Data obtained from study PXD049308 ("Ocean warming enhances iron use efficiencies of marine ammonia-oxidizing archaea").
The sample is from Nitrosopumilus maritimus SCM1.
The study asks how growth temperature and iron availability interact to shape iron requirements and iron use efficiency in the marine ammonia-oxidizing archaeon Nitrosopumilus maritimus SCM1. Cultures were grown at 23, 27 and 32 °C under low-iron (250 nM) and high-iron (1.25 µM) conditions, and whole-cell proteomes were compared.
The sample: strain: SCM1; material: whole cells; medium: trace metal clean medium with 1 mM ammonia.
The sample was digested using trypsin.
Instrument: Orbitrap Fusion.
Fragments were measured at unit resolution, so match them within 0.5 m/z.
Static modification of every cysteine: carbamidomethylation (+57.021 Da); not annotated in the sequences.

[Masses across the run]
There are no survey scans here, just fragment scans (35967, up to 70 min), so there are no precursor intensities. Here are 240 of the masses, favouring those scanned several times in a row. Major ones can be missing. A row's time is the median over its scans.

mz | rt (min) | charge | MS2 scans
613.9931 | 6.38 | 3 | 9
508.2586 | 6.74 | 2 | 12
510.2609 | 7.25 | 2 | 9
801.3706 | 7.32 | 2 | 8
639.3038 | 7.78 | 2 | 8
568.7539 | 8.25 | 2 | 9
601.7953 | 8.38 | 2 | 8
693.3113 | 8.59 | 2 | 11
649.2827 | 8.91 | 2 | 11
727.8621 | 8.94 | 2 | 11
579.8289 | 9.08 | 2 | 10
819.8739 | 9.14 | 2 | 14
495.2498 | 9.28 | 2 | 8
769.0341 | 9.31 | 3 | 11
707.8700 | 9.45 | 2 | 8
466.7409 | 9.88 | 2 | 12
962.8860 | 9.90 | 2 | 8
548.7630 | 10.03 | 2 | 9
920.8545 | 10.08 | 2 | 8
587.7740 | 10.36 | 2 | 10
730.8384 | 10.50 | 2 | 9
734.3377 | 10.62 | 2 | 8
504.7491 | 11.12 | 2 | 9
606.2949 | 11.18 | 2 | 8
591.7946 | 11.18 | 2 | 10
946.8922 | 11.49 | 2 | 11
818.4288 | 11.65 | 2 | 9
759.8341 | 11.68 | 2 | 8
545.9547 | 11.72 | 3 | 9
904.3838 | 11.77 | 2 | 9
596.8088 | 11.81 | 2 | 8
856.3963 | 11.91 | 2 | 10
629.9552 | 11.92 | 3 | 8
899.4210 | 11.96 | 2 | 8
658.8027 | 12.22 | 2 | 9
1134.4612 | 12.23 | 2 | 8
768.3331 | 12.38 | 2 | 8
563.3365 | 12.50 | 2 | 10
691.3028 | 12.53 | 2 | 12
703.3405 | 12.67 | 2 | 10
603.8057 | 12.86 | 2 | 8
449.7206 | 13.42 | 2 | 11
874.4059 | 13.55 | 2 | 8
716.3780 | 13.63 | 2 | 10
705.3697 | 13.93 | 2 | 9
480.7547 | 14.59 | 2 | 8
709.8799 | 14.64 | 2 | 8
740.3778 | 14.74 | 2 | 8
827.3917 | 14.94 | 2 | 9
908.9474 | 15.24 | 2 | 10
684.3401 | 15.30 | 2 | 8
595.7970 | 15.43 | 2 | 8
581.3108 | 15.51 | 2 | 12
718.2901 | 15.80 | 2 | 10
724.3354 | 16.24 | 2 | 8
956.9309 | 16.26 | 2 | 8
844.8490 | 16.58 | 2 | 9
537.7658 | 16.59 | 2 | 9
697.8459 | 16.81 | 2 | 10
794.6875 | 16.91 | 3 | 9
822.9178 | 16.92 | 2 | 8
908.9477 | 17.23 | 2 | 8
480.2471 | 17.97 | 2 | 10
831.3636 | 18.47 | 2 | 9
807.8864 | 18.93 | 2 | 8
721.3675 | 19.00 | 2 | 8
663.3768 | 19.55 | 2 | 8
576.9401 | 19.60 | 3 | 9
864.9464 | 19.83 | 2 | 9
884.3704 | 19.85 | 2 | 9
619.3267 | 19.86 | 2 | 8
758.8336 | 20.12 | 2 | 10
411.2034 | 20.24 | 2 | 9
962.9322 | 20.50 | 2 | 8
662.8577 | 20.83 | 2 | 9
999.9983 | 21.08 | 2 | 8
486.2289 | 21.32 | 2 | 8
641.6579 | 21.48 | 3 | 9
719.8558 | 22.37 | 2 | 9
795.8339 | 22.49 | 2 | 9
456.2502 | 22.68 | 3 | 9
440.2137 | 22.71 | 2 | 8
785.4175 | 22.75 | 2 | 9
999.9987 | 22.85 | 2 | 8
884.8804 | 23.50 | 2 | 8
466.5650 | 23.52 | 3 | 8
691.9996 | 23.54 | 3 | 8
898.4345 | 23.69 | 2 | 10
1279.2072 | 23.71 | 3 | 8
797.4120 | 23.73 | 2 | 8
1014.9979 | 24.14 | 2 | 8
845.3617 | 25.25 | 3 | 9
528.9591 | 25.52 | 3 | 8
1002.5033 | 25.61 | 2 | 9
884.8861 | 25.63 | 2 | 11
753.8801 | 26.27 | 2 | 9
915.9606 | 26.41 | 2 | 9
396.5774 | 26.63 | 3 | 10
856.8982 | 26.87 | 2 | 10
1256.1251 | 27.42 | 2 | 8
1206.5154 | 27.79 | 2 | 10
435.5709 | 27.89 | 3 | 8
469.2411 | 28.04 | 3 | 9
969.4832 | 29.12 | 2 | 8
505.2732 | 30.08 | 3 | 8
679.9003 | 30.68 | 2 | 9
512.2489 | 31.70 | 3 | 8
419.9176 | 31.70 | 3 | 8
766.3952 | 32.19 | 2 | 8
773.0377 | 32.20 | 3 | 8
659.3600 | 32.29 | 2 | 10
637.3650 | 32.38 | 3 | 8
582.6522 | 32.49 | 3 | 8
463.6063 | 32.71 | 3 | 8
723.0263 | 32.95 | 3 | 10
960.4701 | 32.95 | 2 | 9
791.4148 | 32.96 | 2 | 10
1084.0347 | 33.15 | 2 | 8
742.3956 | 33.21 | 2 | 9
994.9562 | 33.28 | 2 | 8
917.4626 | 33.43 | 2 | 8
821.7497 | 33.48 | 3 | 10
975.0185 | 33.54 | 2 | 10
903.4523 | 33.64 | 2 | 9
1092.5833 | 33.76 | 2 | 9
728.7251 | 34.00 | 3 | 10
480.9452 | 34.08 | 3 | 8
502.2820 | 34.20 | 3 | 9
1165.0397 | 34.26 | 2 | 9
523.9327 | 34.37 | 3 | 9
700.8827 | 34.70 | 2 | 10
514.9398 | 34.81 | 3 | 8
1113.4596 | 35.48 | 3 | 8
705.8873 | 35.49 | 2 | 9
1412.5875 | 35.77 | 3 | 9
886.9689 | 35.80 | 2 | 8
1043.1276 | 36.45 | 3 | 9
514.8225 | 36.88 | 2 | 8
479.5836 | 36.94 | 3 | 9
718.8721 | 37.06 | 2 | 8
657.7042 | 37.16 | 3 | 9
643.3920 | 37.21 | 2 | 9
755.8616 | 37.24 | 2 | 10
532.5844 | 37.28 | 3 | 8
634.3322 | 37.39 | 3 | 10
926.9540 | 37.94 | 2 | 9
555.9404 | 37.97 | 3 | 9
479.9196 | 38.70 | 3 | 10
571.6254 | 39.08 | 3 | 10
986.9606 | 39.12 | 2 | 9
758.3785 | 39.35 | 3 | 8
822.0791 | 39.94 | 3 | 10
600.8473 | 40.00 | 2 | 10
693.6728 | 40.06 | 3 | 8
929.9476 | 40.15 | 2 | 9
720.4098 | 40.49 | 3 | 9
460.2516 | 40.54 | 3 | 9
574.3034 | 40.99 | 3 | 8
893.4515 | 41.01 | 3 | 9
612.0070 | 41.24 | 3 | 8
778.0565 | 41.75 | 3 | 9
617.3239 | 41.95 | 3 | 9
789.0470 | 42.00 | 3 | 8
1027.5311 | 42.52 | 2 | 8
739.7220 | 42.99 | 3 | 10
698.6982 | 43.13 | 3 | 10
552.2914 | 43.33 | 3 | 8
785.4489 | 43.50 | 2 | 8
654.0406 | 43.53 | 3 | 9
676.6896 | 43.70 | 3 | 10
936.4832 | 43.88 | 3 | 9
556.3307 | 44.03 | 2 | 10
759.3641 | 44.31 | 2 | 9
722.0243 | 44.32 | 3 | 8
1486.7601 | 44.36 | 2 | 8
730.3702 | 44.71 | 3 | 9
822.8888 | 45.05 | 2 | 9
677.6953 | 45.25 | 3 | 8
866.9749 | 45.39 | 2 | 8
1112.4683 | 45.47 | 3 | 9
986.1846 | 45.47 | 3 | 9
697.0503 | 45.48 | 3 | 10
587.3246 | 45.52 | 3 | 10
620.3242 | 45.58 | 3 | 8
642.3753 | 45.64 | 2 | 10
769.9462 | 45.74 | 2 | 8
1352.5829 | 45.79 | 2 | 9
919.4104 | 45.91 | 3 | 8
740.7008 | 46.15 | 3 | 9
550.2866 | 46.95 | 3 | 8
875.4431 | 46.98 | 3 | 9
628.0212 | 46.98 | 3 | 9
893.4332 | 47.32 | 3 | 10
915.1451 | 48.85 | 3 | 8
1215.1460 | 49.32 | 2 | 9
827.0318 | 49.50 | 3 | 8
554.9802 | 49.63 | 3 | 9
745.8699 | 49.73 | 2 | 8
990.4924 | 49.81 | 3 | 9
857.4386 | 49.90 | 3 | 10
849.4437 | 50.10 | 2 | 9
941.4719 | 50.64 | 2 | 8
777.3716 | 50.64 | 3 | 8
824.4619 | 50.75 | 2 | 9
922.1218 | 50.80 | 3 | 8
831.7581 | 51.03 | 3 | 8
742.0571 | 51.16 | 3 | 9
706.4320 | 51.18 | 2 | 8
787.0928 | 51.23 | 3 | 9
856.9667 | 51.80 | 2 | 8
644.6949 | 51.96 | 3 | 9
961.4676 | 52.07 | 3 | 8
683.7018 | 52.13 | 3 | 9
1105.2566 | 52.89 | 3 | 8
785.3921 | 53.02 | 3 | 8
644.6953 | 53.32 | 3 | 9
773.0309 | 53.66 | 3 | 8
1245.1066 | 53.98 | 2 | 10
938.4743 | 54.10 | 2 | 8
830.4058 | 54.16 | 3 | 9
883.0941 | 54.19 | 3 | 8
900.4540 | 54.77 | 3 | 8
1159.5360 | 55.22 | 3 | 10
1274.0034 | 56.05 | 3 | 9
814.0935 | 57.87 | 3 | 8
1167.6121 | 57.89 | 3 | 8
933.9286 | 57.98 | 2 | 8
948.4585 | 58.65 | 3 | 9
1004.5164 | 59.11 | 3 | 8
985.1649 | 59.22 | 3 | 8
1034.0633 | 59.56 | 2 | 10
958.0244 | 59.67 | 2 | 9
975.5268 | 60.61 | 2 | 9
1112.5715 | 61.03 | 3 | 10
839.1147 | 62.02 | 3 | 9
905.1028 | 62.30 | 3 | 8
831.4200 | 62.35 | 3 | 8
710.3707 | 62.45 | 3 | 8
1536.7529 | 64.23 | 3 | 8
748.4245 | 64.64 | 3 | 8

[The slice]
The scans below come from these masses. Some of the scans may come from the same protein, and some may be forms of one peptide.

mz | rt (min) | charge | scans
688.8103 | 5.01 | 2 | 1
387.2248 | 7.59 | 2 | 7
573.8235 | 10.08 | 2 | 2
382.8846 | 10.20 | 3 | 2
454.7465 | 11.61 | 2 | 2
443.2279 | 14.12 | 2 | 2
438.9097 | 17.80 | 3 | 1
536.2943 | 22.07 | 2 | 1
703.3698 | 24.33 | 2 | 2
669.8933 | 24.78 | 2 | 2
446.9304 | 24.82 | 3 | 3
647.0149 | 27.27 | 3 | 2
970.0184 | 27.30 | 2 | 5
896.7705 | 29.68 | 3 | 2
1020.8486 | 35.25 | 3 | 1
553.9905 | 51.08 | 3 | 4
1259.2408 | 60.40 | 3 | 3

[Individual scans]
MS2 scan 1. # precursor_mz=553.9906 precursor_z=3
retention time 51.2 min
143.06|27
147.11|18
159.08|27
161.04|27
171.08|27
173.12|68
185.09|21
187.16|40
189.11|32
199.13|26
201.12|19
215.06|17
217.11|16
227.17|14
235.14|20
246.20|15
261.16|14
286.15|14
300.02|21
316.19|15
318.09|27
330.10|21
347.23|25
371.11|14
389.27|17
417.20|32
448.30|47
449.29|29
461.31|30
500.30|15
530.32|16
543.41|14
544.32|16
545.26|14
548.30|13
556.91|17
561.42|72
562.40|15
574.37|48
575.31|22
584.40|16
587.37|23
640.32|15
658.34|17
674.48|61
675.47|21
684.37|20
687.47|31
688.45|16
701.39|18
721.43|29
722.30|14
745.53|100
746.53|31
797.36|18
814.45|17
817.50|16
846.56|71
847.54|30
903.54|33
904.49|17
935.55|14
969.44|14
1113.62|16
Annotation: 147.11 = y1; 246.20 = y2; 347.23 = y3; 448.30 = y4; 561.42 = y5; 674.48 = y6; 745.53 = y7; 846.56 = y8; 189.11 = b2; 318.09 = b3; 417.20 = b4; 530.32 = b5; 587.37 = b6; 701.39 = b7; 814.45 = b8; 543.41 = y5-18; 544.32 = y5-17; 171.08 = b2-18; 684.37 = b7-17; 161.04 = a2; 389.27 = a4; 548.30 = parent-18^3; 562.40 = y5 isotope; 675.47 = y6 isotope; 746.53 = y7 isotope; 847.54 = y8 isotope
Ranked matches:
1) TSEVIGNLTAILTTVK (0.99)
Protein: Argininosuccinate lyase (argH, A9A331)

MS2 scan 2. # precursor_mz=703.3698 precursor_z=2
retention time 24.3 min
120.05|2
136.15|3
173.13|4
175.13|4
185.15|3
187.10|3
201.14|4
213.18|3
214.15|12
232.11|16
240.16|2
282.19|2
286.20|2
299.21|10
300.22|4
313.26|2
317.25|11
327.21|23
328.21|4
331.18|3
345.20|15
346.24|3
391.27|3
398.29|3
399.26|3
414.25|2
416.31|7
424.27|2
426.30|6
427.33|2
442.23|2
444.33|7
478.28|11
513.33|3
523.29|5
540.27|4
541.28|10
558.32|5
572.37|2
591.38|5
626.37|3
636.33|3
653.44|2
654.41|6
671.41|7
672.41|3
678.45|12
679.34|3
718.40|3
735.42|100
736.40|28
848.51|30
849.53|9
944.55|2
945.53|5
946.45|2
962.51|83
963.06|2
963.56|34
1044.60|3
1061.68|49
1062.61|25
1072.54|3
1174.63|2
Annotation: 175.13 = y1; 391.27 = y3; 478.28 = y4; 591.38 = y5; 678.45 = y6; 735.42 = y7; 848.51 = y8; 962.51 = y9; 1061.68 = y10; 1174.63 = y11; 232.11 = b3; 345.20 = b4; 444.33 = b5; 558.32 = b6; 671.41 = b7; 286.20 = y2-18; 718.40 = y7-17; 944.55 = y9-18; 945.53 = y9-17; 1044.60 = y10-17; 214.15 = b3-18; 327.21 = b4-18; 426.30 = b5-18; 540.27 = b6-18; 541.28 = b6-17; 653.44 = b7-18; 654.41 = b7-17; 317.25 = a4; 416.31 = a5; 427.33 = b5-18 isotope; 672.41 = b7 isotope; 679.34 = y6 isotope; 736.40 = y7 isotope; 849.53 = y8 isotope; 946.45 = y9-17 isotope; 1062.61 = y10 isotope
Ranked matches:
1) SGSIVNIGSISSER (0.99)
Protein: Short-chain dehydrogenase/reductase SDR (Nmar_0634, A9A3A1)

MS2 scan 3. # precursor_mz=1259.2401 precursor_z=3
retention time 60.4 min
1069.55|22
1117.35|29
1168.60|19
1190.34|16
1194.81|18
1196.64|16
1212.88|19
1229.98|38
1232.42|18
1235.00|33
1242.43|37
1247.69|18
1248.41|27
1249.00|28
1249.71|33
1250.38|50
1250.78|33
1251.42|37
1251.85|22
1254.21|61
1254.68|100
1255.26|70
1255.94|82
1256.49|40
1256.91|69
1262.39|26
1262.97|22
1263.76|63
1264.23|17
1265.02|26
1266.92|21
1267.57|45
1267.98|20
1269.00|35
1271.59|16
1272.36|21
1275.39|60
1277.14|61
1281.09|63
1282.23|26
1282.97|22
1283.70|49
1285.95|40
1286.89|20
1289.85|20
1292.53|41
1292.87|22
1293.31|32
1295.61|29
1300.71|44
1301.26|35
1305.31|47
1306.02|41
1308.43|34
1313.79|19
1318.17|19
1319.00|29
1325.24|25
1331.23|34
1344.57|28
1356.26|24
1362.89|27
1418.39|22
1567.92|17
Annotation: 1069.55 = y9; 1168.60 = y10; 1267.57 = y11; 1255.26 = b23^2
Ranked matches:
1) EIGNEDSTAAMTCDLVDESQTLQVVNQIMDTYGK (0.60)
2) something else (0.40)
Protein: Short-chain dehydrogenase/reductase SDR (Nmar_0634, A9A3A1), if the peptide is right

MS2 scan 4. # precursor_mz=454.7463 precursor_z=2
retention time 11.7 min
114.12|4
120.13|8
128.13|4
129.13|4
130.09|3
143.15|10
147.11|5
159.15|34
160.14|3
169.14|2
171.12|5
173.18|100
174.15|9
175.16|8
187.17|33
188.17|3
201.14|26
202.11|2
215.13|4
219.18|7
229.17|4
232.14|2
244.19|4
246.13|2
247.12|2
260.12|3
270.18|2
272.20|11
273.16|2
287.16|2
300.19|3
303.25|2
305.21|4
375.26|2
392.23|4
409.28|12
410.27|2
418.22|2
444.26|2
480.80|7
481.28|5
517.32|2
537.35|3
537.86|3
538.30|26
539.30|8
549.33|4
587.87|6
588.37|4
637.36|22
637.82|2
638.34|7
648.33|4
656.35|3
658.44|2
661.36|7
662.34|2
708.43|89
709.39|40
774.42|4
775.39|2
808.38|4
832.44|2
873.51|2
Annotation: 175.16 = y1; 246.13 = y2; 409.28 = y3; 538.30 = y4; 637.36 = y5; 708.43 = y6; 201.14 = b2; 272.20 = b3; 229.17 = y2-17; 392.23 = y3-17; 173.18 = a2; 244.19 = a3; 410.27 = y3 isotope; 539.30 = y4 isotope; 709.39 = y6 isotope
Ranked matches:
1) SIAVEYAR (0.99)
Protein: Short-chain dehydrogenase/reductase SDR (Nmar_0634, A9A3A1)

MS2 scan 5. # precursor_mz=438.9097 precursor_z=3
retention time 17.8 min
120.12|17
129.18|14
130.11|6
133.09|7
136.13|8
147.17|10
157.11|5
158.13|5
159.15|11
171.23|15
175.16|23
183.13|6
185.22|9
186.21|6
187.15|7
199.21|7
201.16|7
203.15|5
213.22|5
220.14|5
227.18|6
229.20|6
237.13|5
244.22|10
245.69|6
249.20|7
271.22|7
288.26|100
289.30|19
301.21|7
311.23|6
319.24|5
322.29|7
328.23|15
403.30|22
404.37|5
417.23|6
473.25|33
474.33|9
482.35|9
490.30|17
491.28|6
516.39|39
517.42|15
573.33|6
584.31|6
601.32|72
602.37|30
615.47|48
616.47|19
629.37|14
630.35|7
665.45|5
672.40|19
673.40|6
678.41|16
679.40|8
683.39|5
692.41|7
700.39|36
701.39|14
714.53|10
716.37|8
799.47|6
Annotation: 175.16 = y1; 288.26 = y2; 403.30 = y3; 516.39 = y4; 615.47 = y5; 714.53 = y6; 244.22 = b2; 473.25 = b4; 237.13 = b4^2; 601.32 = b5; 301.21 = b5^2; 700.39 = b6; 799.47 = b7; 271.22 = y2-17; 227.18 = b2-17; 584.31 = b5-17; 683.39 = b6-17; 404.37 = y3 isotope; 474.33 = b4 isotope; 517.42 = y4 isotope; 602.37 = b5 isotope; 616.47 = y5 isotope; 701.39 = b6 isotope
Ranked matches:
1) SRNDQVVLDIR (0.99)
Protein: Argininosuccinate lyase (argH, A9A331)

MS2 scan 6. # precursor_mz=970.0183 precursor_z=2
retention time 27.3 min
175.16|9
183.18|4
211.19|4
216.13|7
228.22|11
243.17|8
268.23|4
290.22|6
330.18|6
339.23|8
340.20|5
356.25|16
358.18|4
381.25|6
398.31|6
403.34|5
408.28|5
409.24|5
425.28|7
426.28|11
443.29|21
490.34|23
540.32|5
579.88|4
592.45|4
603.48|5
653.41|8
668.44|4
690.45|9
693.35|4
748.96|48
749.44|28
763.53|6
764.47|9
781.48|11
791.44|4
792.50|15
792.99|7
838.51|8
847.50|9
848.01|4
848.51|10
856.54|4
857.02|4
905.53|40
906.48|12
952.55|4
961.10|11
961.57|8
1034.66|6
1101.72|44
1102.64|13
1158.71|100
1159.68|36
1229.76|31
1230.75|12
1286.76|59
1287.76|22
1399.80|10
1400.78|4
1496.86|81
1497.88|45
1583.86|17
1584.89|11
Annotation: 175.16 = y1; 290.22 = y2; 403.34 = y3; 490.34 = y4; 603.48 = y5; 690.45 = y6; 791.44 = y7; 848.51 = y8; 905.53 = y9; 1101.72 = y11; 1158.71 = y12; 579.88 = y12^2; 1229.76 = y13; 1286.76 = y14; 1399.80 = y15; 1496.86 = y16; 748.96 = y16^2; 1583.86 = y17; 792.50 = y17^2; 856.54 = y18^2; 228.22 = b2; 356.25 = b3; 443.29 = b4; 540.32 = b5; 653.41 = b6; 781.48 = b8; 838.51 = b9; 1034.66 = b11; 847.50 = y18-18^2; 211.19 = b2-17; 339.23 = b3-17; 425.28 = b4-18; 426.28 = b4-17; 693.35 = b7-17; 763.53 = b8-18; 764.47 = b8-17; 961.10 = parent-18^2; 906.48 = y9 isotope; 1102.64 = y11 isotope; 1159.68 = y12 isotope; 1230.75 = y13 isotope; 1287.76 = y14 isotope; 1400.78 = y15 isotope; 1497.88 = y16 isotope; 1584.89 = y17 isotope
Ranked matches:
1) INQSPLGAGPVGGTSISIDR (0.99)
Protein: Argininosuccinate lyase (argH, A9A331)

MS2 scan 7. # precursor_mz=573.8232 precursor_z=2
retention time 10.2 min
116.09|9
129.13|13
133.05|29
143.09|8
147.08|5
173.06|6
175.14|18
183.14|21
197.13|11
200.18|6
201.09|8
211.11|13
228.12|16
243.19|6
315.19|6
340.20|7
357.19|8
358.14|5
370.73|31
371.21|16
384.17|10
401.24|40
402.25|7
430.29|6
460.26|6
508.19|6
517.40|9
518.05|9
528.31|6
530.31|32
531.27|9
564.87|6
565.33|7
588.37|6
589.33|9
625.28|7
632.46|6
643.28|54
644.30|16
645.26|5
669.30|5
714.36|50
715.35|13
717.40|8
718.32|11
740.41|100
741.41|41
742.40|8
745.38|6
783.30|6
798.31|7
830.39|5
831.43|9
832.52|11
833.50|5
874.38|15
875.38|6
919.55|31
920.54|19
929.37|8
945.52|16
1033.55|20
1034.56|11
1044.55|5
Annotation: 147.08 = y1; 632.46 = y5; 745.38 = y6; 832.52 = y7; 919.55 = y8; 460.26 = y8^2; 1033.55 = y9; 517.40 = y9^2; 228.12 = b2; 315.19 = b3; 129.13 = y1-18; 371.21 = y3-17; 211.11 = b2-17; 384.17 = b4-18; 200.18 = a2; 564.87 = parent-18^2; 833.50 = y7 isotope; 920.54 = y8 isotope; 1034.56 = y9 isotope
Ranked matches:
1) INSSLEDLKK (0.99)
Protein: Argininosuccinate lyase (argH, A9A331)

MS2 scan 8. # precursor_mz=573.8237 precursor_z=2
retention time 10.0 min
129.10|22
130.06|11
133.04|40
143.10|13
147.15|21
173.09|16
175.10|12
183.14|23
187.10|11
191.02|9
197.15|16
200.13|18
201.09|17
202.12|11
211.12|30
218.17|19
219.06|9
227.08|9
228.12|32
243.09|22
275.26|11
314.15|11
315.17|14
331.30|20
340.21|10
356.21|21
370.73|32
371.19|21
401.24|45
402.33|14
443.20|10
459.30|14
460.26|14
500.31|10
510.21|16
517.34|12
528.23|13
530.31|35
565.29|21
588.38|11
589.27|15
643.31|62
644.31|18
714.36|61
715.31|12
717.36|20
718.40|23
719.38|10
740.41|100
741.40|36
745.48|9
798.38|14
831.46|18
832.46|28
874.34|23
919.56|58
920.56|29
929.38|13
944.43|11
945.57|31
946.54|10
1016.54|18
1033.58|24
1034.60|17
The same precursor as scan 7 and at about the same time. Recurring here: that scan's b3, y1, y6, y7, y8, y8^2, y9 and y9^2.
Annotation: 147.15 = y1; 275.26 = y2; 745.48 = y6; 832.46 = y7; 919.56 = y8; 460.26 = y8^2; 1033.58 = y9; 517.34 = y9^2; 228.12 = b2; 315.17 = b3; 129.10 = y1-18; 1016.54 = y9-17; 211.12 = b2-17; 200.13 = a2; 920.56 = y8 isotope; 1034.60 = y9 isotope
Ranked matches:
1) INSSLEDLKK (0.99)
Protein: Argininosuccinate lyase (argH, A9A331)

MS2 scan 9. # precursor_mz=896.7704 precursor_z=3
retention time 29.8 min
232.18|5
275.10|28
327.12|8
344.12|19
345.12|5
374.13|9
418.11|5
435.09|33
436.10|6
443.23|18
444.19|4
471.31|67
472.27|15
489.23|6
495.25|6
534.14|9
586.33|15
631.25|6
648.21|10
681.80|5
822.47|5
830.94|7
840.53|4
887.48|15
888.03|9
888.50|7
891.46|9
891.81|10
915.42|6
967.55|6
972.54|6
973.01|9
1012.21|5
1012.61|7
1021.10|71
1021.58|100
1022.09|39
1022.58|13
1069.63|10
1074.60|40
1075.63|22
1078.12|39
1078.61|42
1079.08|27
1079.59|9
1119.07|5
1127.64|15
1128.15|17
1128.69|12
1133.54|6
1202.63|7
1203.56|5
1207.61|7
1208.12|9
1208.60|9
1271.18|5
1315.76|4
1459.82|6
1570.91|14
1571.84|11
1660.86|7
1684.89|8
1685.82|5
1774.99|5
Annotation: 374.13 = y3; 471.31 = y4; 586.33 = y5; 489.23 = y8^2; 1074.60 = y9; 1202.63 = y10; 1315.76 = y11; 1459.82 = y13; 1660.86 = y15; 830.94 = y15^2; 887.48 = y16^2; 972.54 = y18^2; 1021.10 = y19^2; 1078.12 = y20^2; 1127.64 = y21^2; 1207.61 = y22^2; 275.10 = b2; 435.09 = b3; 534.14 = b4; 648.21 = b5; 915.42 = b8; 1012.21 = y19-18^2; 418.11 = b3-17; 631.25 = b5-17; 436.10 = b3 isotope; 472.27 = y4 isotope; 1075.63 = y9 isotope; 1203.56 = y10 isotope
Ranked matches:
1) CNCVNPGIINSGSIKPYLDDPQAR (0.99)
Protein: Short-chain dehydrogenase/reductase SDR (Nmar_0634, A9A3A1)

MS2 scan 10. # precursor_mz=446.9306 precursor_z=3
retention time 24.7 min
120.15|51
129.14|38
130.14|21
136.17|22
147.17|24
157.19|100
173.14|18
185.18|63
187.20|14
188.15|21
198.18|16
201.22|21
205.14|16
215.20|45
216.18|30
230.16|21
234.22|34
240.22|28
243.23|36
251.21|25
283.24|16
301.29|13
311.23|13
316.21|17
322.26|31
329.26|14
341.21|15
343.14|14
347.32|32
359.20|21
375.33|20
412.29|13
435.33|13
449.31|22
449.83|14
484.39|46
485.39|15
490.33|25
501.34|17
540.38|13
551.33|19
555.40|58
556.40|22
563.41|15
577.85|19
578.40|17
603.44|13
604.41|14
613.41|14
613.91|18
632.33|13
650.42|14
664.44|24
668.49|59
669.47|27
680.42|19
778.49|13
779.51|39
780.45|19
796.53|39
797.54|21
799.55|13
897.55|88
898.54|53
Annotation: 147.17 = y1; 234.22 = y2; 347.32 = y3; 484.39 = y4; 555.40 = y5; 668.49 = y6; 796.53 = y7; 897.55 = y8; 449.31 = y8^2; 577.85 = y11^2; 613.41 = y12^2; 185.18 = b2; 329.26 = b4; 129.14 = y1-18; 311.23 = b4-18; 157.19 = a2; 301.29 = a4; 485.39 = y4 isotope; 556.40 = y5 isotope; 669.47 = y6 isotope; 797.54 = y7 isotope; 898.54 = y8 isotope
Ranked matches:
1) IAGSLTQLAHLSK (0.99)
Protein: Argininosuccinate lyase (argH, A9A331)

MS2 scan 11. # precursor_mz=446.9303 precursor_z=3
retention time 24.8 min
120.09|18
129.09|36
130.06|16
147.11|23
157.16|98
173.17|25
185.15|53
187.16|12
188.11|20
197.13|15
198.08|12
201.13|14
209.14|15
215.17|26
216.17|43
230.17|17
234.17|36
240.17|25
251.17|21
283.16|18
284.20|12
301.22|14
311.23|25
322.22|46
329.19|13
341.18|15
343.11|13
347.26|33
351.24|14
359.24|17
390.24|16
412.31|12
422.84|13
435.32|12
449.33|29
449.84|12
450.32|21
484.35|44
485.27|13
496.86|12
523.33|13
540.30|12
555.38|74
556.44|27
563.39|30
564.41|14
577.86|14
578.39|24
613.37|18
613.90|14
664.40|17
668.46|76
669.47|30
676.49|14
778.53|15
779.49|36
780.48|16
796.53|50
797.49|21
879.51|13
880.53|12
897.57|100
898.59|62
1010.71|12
Same precursor as scan 10 and at about the same time. The peaks in common include scan 10's y4, y5, y6, y7, y8, y8^2, y11^2 and y12^2.
Annotation: 147.11 = y1; 234.17 = y2; 347.26 = y3; 484.35 = y4; 555.38 = y5; 668.46 = y6; 796.53 = y7; 897.57 = y8; 449.33 = y8^2; 1010.71 = y9; 577.86 = y11^2; 613.37 = y12^2; 185.15 = b2; 329.19 = b4; 129.09 = y1-18; 216.17 = y2-18; 778.53 = y7-18; 311.23 = b4-18; 157.16 = a2; 301.22 = a4; 496.86 = b10^2 or y9-18^2; 485.27 = y4 isotope; 556.44 = y5 isotope; 669.47 = y6 isotope; 797.49 = y7 isotope; 898.59 = y8 isotope
Ranked matches:
1) IAGSLTQLAHLSK (0.99)
Protein: Argininosuccinate lyase (argH, A9A331)

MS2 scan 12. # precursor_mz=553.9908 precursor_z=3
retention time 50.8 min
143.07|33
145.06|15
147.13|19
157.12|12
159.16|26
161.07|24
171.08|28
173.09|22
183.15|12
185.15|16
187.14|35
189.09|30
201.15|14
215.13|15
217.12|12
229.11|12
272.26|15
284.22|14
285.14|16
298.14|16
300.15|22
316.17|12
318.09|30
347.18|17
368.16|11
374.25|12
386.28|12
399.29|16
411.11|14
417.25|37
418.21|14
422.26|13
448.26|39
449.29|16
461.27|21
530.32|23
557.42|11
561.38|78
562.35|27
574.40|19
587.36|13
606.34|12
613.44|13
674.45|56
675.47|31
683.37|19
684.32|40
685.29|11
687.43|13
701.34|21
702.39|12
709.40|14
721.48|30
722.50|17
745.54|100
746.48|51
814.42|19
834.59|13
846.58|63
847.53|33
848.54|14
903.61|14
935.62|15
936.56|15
The same precursor as scan 1 and at about the same time. Recurring here: that scan's b8, y1, y3, y4, y5, y6, y7 and y8.
Annotation: 147.13 = y1; 347.18 = y3; 448.26 = y4; 561.38 = y5; 674.45 = y6; 745.54 = y7; 846.58 = y8; 189.09 = b2; 318.09 = b3; 417.25 = b4; 530.32 = b5; 587.36 = b6; 701.34 = b7; 814.42 = b8; 171.08 = b2-18; 300.15 = b3-18; 683.37 = b7-18; 684.32 = b7-17; 161.07 = a2; 418.21 = b4 isotope; 449.29 = y4 isotope; 562.35 = y5 isotope; 675.47 = y6 isotope; 685.29 = b7-17 isotope; 702.39 = b7 isotope; 746.48 = y7 isotope; 847.53 = y8 isotope
Ranked matches:
1) TSEVIGNLTAILTTVK (0.99)
Protein: Argininosuccinate lyase (argH, A9A331)

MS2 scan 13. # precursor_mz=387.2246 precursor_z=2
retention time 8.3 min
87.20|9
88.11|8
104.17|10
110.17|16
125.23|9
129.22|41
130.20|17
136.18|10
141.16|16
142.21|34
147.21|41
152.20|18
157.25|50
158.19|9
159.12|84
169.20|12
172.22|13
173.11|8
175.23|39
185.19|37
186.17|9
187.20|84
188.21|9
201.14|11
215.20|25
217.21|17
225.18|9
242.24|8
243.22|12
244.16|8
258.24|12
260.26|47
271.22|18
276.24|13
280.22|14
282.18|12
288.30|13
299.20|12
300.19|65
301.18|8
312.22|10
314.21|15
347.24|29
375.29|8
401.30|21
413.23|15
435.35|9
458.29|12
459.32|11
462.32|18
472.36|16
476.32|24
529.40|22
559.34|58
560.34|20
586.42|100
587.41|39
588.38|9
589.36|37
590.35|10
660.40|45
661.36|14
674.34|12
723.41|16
Annotation: 147.21 = y1; 260.26 = y2; 375.29 = y3; 462.32 = y4; 559.34 = y5; 280.22 = y5^2; 660.40 = y6; 215.20 = b2; 312.22 = b3; 129.22 = y1-18; 242.24 = y2-18; 243.22 = y2-17; 187.20 = a2; 560.34 = y5 isotope; 661.36 = y6 isotope
Ranked matches:
1) LTPSDIK (0.98)
Protein: Argininosuccinate lyase (argH, A9A331)

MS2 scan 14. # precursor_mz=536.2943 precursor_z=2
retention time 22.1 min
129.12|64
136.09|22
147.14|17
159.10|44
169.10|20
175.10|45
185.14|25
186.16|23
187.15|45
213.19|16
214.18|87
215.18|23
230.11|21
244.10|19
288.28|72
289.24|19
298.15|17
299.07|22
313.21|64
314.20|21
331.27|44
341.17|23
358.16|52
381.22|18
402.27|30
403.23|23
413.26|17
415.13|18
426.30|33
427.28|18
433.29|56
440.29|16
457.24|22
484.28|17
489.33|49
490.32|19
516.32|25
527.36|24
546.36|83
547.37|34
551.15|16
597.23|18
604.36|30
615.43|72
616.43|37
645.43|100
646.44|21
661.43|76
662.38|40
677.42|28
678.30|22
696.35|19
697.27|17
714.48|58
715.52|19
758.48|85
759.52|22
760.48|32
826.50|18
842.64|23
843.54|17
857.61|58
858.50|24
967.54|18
Against scan 5, this peptide measures about 243.13 Da lighter. Recurring here: that scan's y1, y2, y3, y4, y5 and y6. Moved by the same mass: that scan's b4 to 230.11 (b2 here), b5 to 358.16 (b3 here), b6 to 457.24 (b4 here).
Annotation: 175.10 = y1; 288.28 = y2; 403.23 = y3; 516.32 = y4; 615.43 = y5; 714.48 = y6; 842.64 = y7; 230.11 = b2; 358.16 = b3; 457.24 = b4; 341.17 = b3-17; 440.29 = b4-17; 527.36 = parent-18^2; 616.43 = y5 isotope; 715.52 = y6 isotope
Ranked matches:
1) NDQVVLDIR (0.99)
Protein: Argininosuccinate lyase (argH, A9A331)

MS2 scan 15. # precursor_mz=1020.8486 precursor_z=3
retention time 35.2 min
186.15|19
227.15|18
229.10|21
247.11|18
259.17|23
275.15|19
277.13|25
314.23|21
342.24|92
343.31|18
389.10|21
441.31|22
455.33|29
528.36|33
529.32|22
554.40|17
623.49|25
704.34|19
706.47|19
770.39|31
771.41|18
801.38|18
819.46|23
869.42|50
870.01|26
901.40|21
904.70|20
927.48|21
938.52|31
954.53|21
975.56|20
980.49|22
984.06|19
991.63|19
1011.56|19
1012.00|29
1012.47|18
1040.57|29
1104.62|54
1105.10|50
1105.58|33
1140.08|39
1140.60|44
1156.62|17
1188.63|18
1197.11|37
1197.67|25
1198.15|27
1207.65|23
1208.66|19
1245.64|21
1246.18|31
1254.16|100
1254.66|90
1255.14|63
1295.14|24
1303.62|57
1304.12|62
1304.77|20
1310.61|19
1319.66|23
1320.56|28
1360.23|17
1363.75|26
Annotation: 275.15 = y2; 259.17 = y4^2; 869.42 = y14^2; 984.06 = y16^2; 1040.57 = y17^2; 1104.62 = y19^2; 1140.08 = y20^2; 1197.11 = y21^2; 1254.16 = y22^2; 1304.12 = y23^2; 1360.23 = y24^2; 229.10 = b2; 342.24 = b3; 455.33 = b4; 554.40 = b5; 314.23 = a3
Ranked matches:
1) IDILVNNAGAINDPIHFHEMQNSEIQK (0.99)
Protein: Short-chain dehydrogenase/reductase SDR (Nmar_0634, A9A3A1)

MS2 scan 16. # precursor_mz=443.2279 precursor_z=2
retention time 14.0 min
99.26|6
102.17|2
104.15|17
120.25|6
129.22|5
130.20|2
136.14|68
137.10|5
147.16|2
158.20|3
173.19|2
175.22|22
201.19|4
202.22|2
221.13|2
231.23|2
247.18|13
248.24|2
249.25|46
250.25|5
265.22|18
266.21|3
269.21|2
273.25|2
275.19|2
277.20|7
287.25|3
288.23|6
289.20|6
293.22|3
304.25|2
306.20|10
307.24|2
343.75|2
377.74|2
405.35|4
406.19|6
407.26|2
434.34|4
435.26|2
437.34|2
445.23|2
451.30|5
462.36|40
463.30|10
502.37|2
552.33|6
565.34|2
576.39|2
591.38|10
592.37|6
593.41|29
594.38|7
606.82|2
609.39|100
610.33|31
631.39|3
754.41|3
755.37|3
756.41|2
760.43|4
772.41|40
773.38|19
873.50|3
Annotation: 175.22 = y1; 304.25 = y2; 451.30 = y3; 552.33 = y4; 609.39 = y5; 772.41 = y6; 277.20 = b2; 158.20 = y1-17; 287.25 = y2-17; 591.38 = y5-18; 754.41 = y6-18; 249.25 = a2; 306.20 = a3; 120.25 = imm(F); 136.14 = imm(Y); 610.33 = y5 isotope; 773.38 = y6 isotope
Ranked matches:
1) LYGTFER (0.99)
Protein: Argininosuccinate lyase (argH, A9A331)

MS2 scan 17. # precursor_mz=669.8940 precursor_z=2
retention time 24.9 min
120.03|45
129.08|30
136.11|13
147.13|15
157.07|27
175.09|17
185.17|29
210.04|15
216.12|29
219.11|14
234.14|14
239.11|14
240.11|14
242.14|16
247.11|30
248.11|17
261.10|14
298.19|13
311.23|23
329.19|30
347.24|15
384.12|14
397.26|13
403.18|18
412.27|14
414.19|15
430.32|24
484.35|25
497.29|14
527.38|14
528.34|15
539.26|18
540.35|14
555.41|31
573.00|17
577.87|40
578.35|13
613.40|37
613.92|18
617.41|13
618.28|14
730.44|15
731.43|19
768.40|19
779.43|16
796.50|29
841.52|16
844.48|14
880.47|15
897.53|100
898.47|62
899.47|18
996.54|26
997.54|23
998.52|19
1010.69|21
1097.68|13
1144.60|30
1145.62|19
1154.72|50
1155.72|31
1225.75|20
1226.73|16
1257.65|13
Same neutral mass as scan 10, in a different charge state and at about the same time. Recurring here: that scan's y2, y3, y4, y5, y7, y8, y11^2 and y12^2.
Annotation: 147.13 = y1; 234.14 = y2; 347.24 = y3; 484.35 = y4; 555.41 = y5; 796.50 = y7; 897.53 = y8; 1010.69 = y9; 1097.68 = y10; 1154.72 = y11; 577.87 = y11^2; 1225.75 = y12; 613.40 = y12^2; 185.17 = b2; 242.14 = b3; 329.19 = b4; 129.08 = y1-18; 311.23 = b4-18; 898.47 = y8 isotope; 1155.72 = y11 isotope; 1226.73 = y12 isotope
Ranked matches:
1) IAGSLTQLAHLSK (0.99)
Protein: Argininosuccinate lyase (argH, A9A331)

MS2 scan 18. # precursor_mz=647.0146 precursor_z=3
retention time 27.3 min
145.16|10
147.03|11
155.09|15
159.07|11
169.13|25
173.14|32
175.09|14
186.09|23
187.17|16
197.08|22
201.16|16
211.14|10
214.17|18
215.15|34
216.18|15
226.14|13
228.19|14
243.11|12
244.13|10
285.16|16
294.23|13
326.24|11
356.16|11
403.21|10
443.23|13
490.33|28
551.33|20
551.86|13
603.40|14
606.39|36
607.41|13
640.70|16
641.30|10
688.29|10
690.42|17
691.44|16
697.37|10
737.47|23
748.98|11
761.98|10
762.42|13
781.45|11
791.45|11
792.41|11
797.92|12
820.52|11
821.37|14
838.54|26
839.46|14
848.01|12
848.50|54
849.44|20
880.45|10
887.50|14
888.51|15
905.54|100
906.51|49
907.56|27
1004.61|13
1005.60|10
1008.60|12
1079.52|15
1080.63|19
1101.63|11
Same neutral mass as scan 6, at another charge and at about the same time. Recurring here: scan 6's y4, y5, y6, y7, y8, y9, y11 and y16^2.
Annotation: 175.09 = y1; 403.21 = y3; 490.33 = y4; 603.40 = y5; 690.42 = y6; 791.45 = y7; 848.50 = y8; 905.54 = y9; 1004.61 = y10; 1101.63 = y11; 551.33 = y11^2; 748.98 = y16^2; 228.19 = b2; 356.16 = b3; 443.23 = b4; 781.45 = b8; 838.54 = b9; 887.50 = y9-18; 888.51 = y9-17; 606.39 = y13-18^2; 211.14 = b2-17; 820.52 = b9-18; 641.30 = parent-18^3; 839.46 = b9 isotope; 849.44 = y8 isotope; 906.51 = y9 isotope; 1005.60 = y10 isotope
Ranked matches:
1) INQSPLGAGPVGGTSISIDR (0.99)
Protein: Argininosuccinate lyase (argH, A9A331)

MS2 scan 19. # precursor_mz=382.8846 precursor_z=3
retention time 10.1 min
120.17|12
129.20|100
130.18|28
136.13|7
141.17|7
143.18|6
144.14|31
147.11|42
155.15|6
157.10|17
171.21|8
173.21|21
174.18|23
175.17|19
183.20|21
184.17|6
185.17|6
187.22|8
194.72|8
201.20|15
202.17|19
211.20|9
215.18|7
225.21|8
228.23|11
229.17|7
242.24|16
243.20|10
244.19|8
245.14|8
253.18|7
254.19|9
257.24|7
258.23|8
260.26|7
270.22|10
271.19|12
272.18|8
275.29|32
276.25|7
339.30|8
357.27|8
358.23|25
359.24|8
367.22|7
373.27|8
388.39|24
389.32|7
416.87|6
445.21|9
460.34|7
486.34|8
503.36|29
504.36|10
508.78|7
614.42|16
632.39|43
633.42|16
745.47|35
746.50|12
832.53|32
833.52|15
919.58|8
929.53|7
Same neutral mass as scan 7, at another charge and at about the same time. The peaks in common include scan 7's b2, y1, y5, y6, y7, y8 and y8^2.
Annotation: 147.11 = y1; 275.29 = y2; 388.39 = y3; 194.72 = y3^2; 503.36 = y4; 632.39 = y5; 745.47 = y6; 373.27 = y6^2; 832.53 = y7; 416.87 = y7^2; 919.58 = y8; 460.34 = y8^2; 228.23 = b2; 129.20 = y1-18; 257.24 = y2-18; 486.34 = y4-17; 614.42 = y5-18; 389.32 = y3 isotope; 504.36 = y4 isotope; 633.42 = y5 isotope; 746.50 = y6 isotope; 833.52 = y7 isotope
Ranked matches:
1) INSSLEDLKK (0.99)
Protein: Argininosuccinate lyase (argH, A9A331)

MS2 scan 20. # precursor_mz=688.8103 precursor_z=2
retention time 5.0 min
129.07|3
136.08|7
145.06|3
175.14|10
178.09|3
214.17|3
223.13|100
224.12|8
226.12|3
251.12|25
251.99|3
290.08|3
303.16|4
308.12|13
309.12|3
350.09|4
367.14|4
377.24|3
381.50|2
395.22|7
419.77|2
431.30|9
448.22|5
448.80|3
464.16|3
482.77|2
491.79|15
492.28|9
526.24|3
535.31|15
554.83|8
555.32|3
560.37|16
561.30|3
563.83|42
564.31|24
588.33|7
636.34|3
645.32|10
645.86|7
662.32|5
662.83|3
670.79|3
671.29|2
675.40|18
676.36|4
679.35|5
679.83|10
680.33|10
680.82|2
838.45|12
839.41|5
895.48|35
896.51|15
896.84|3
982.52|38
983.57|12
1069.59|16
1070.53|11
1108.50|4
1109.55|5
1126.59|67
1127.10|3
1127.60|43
Annotation: 175.14 = y1; 303.16 = y2; 431.30 = y3; 560.37 = y4; 675.40 = y5; 838.45 = y6; 419.77 = y6^2; 895.48 = y7; 448.22 = y7^2; 982.52 = y8; 491.79 = y8^2; 1069.59 = y9; 535.31 = y9^2; 1126.59 = y10; 563.83 = y10^2; 645.32 = y11^2; 251.12 = b2; 308.12 = b3; 395.22 = b4; 1108.50 = y10-18; 1109.55 = y10-17; 290.08 = b3-18; 377.24 = b4-18; 464.16 = b5-18; 223.13 = a2; 367.14 = a4; 679.83 = parent-18^2; 136.08 = imm(Y); 561.30 = y4 isotope; 676.36 = y5 isotope; 839.41 = y6 isotope; 896.51 = y7 isotope; 983.57 = y8 isotope; 1070.53 = y9 isotope
Ranked matches:
1) SYGSSGYDEQKR (0.99)
Protein: Argininosuccinate lyase (argH, A9A331)

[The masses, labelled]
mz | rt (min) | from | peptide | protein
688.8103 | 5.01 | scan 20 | SYGSSGYDEQKR | argH
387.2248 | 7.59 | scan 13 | LTPSDIK | argH
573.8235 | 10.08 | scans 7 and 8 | INSSLEDLKK | argH
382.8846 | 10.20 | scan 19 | INSSLEDLKK | argH
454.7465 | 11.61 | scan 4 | SIAVEYAR | Short-chain dehydrogenase/reductase SDR (A9A3A1)
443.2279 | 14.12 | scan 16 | LYGTFER | argH
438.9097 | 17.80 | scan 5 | SRNDQVVLDIR | argH
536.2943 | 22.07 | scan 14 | NDQVVLDIR | argH
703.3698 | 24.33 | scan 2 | SGSIVNIGSISSER | Short-chain dehydrogenase/reductase SDR (A9A3A1)
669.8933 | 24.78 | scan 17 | IAGSLTQLAHLSK | argH
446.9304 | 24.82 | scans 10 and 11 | IAGSLTQLAHLSK | argH
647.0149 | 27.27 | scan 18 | INQSPLGAGPVGGTSISIDR | argH
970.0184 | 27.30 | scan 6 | INQSPLGAGPVGGTSISIDR | argH
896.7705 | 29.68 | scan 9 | CNCVNPGIINSGSIKPYLDDPQAR | Short-chain dehydrogenase/reductase SDR (A9A3A1)
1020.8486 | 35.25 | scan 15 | IDILVNNAGAINDPIHFHEMQNSEIQK | Short-chain dehydrogenase/reductase SDR (A9A3A1)
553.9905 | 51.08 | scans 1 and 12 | TSEVIGNLTAILTTVK | argH
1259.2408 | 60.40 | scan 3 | EIGNEDSTAAMTCDLVDESQTLQVVNQIMDTYGK (uncertain) | Short-chain dehydrogenase/reductase SDR (A9A3A1), if the peptide is right

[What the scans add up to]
- Scans 1, 5, 6, 7, 8, 10, 11, 12, 13, 14, 16, 17, 18, 19 and 20: 9 peptides of Argininosuccinate lyase (argH, A9A331). These scans cover residues 102-112, 177-203, 290-305, 381-393, 399-405, 436-447 and 470-479 of its 485 residues.
- Scans 2, 4, 9 and 15: 4 peptides of Short-chain dehydrogenase/reductase SDR (Nmar_0634, A9A3A1). These scans cover residues 82-108, 133-146, 169-176 and 181-204 of its 253 residues. Scan 3 may belong here too.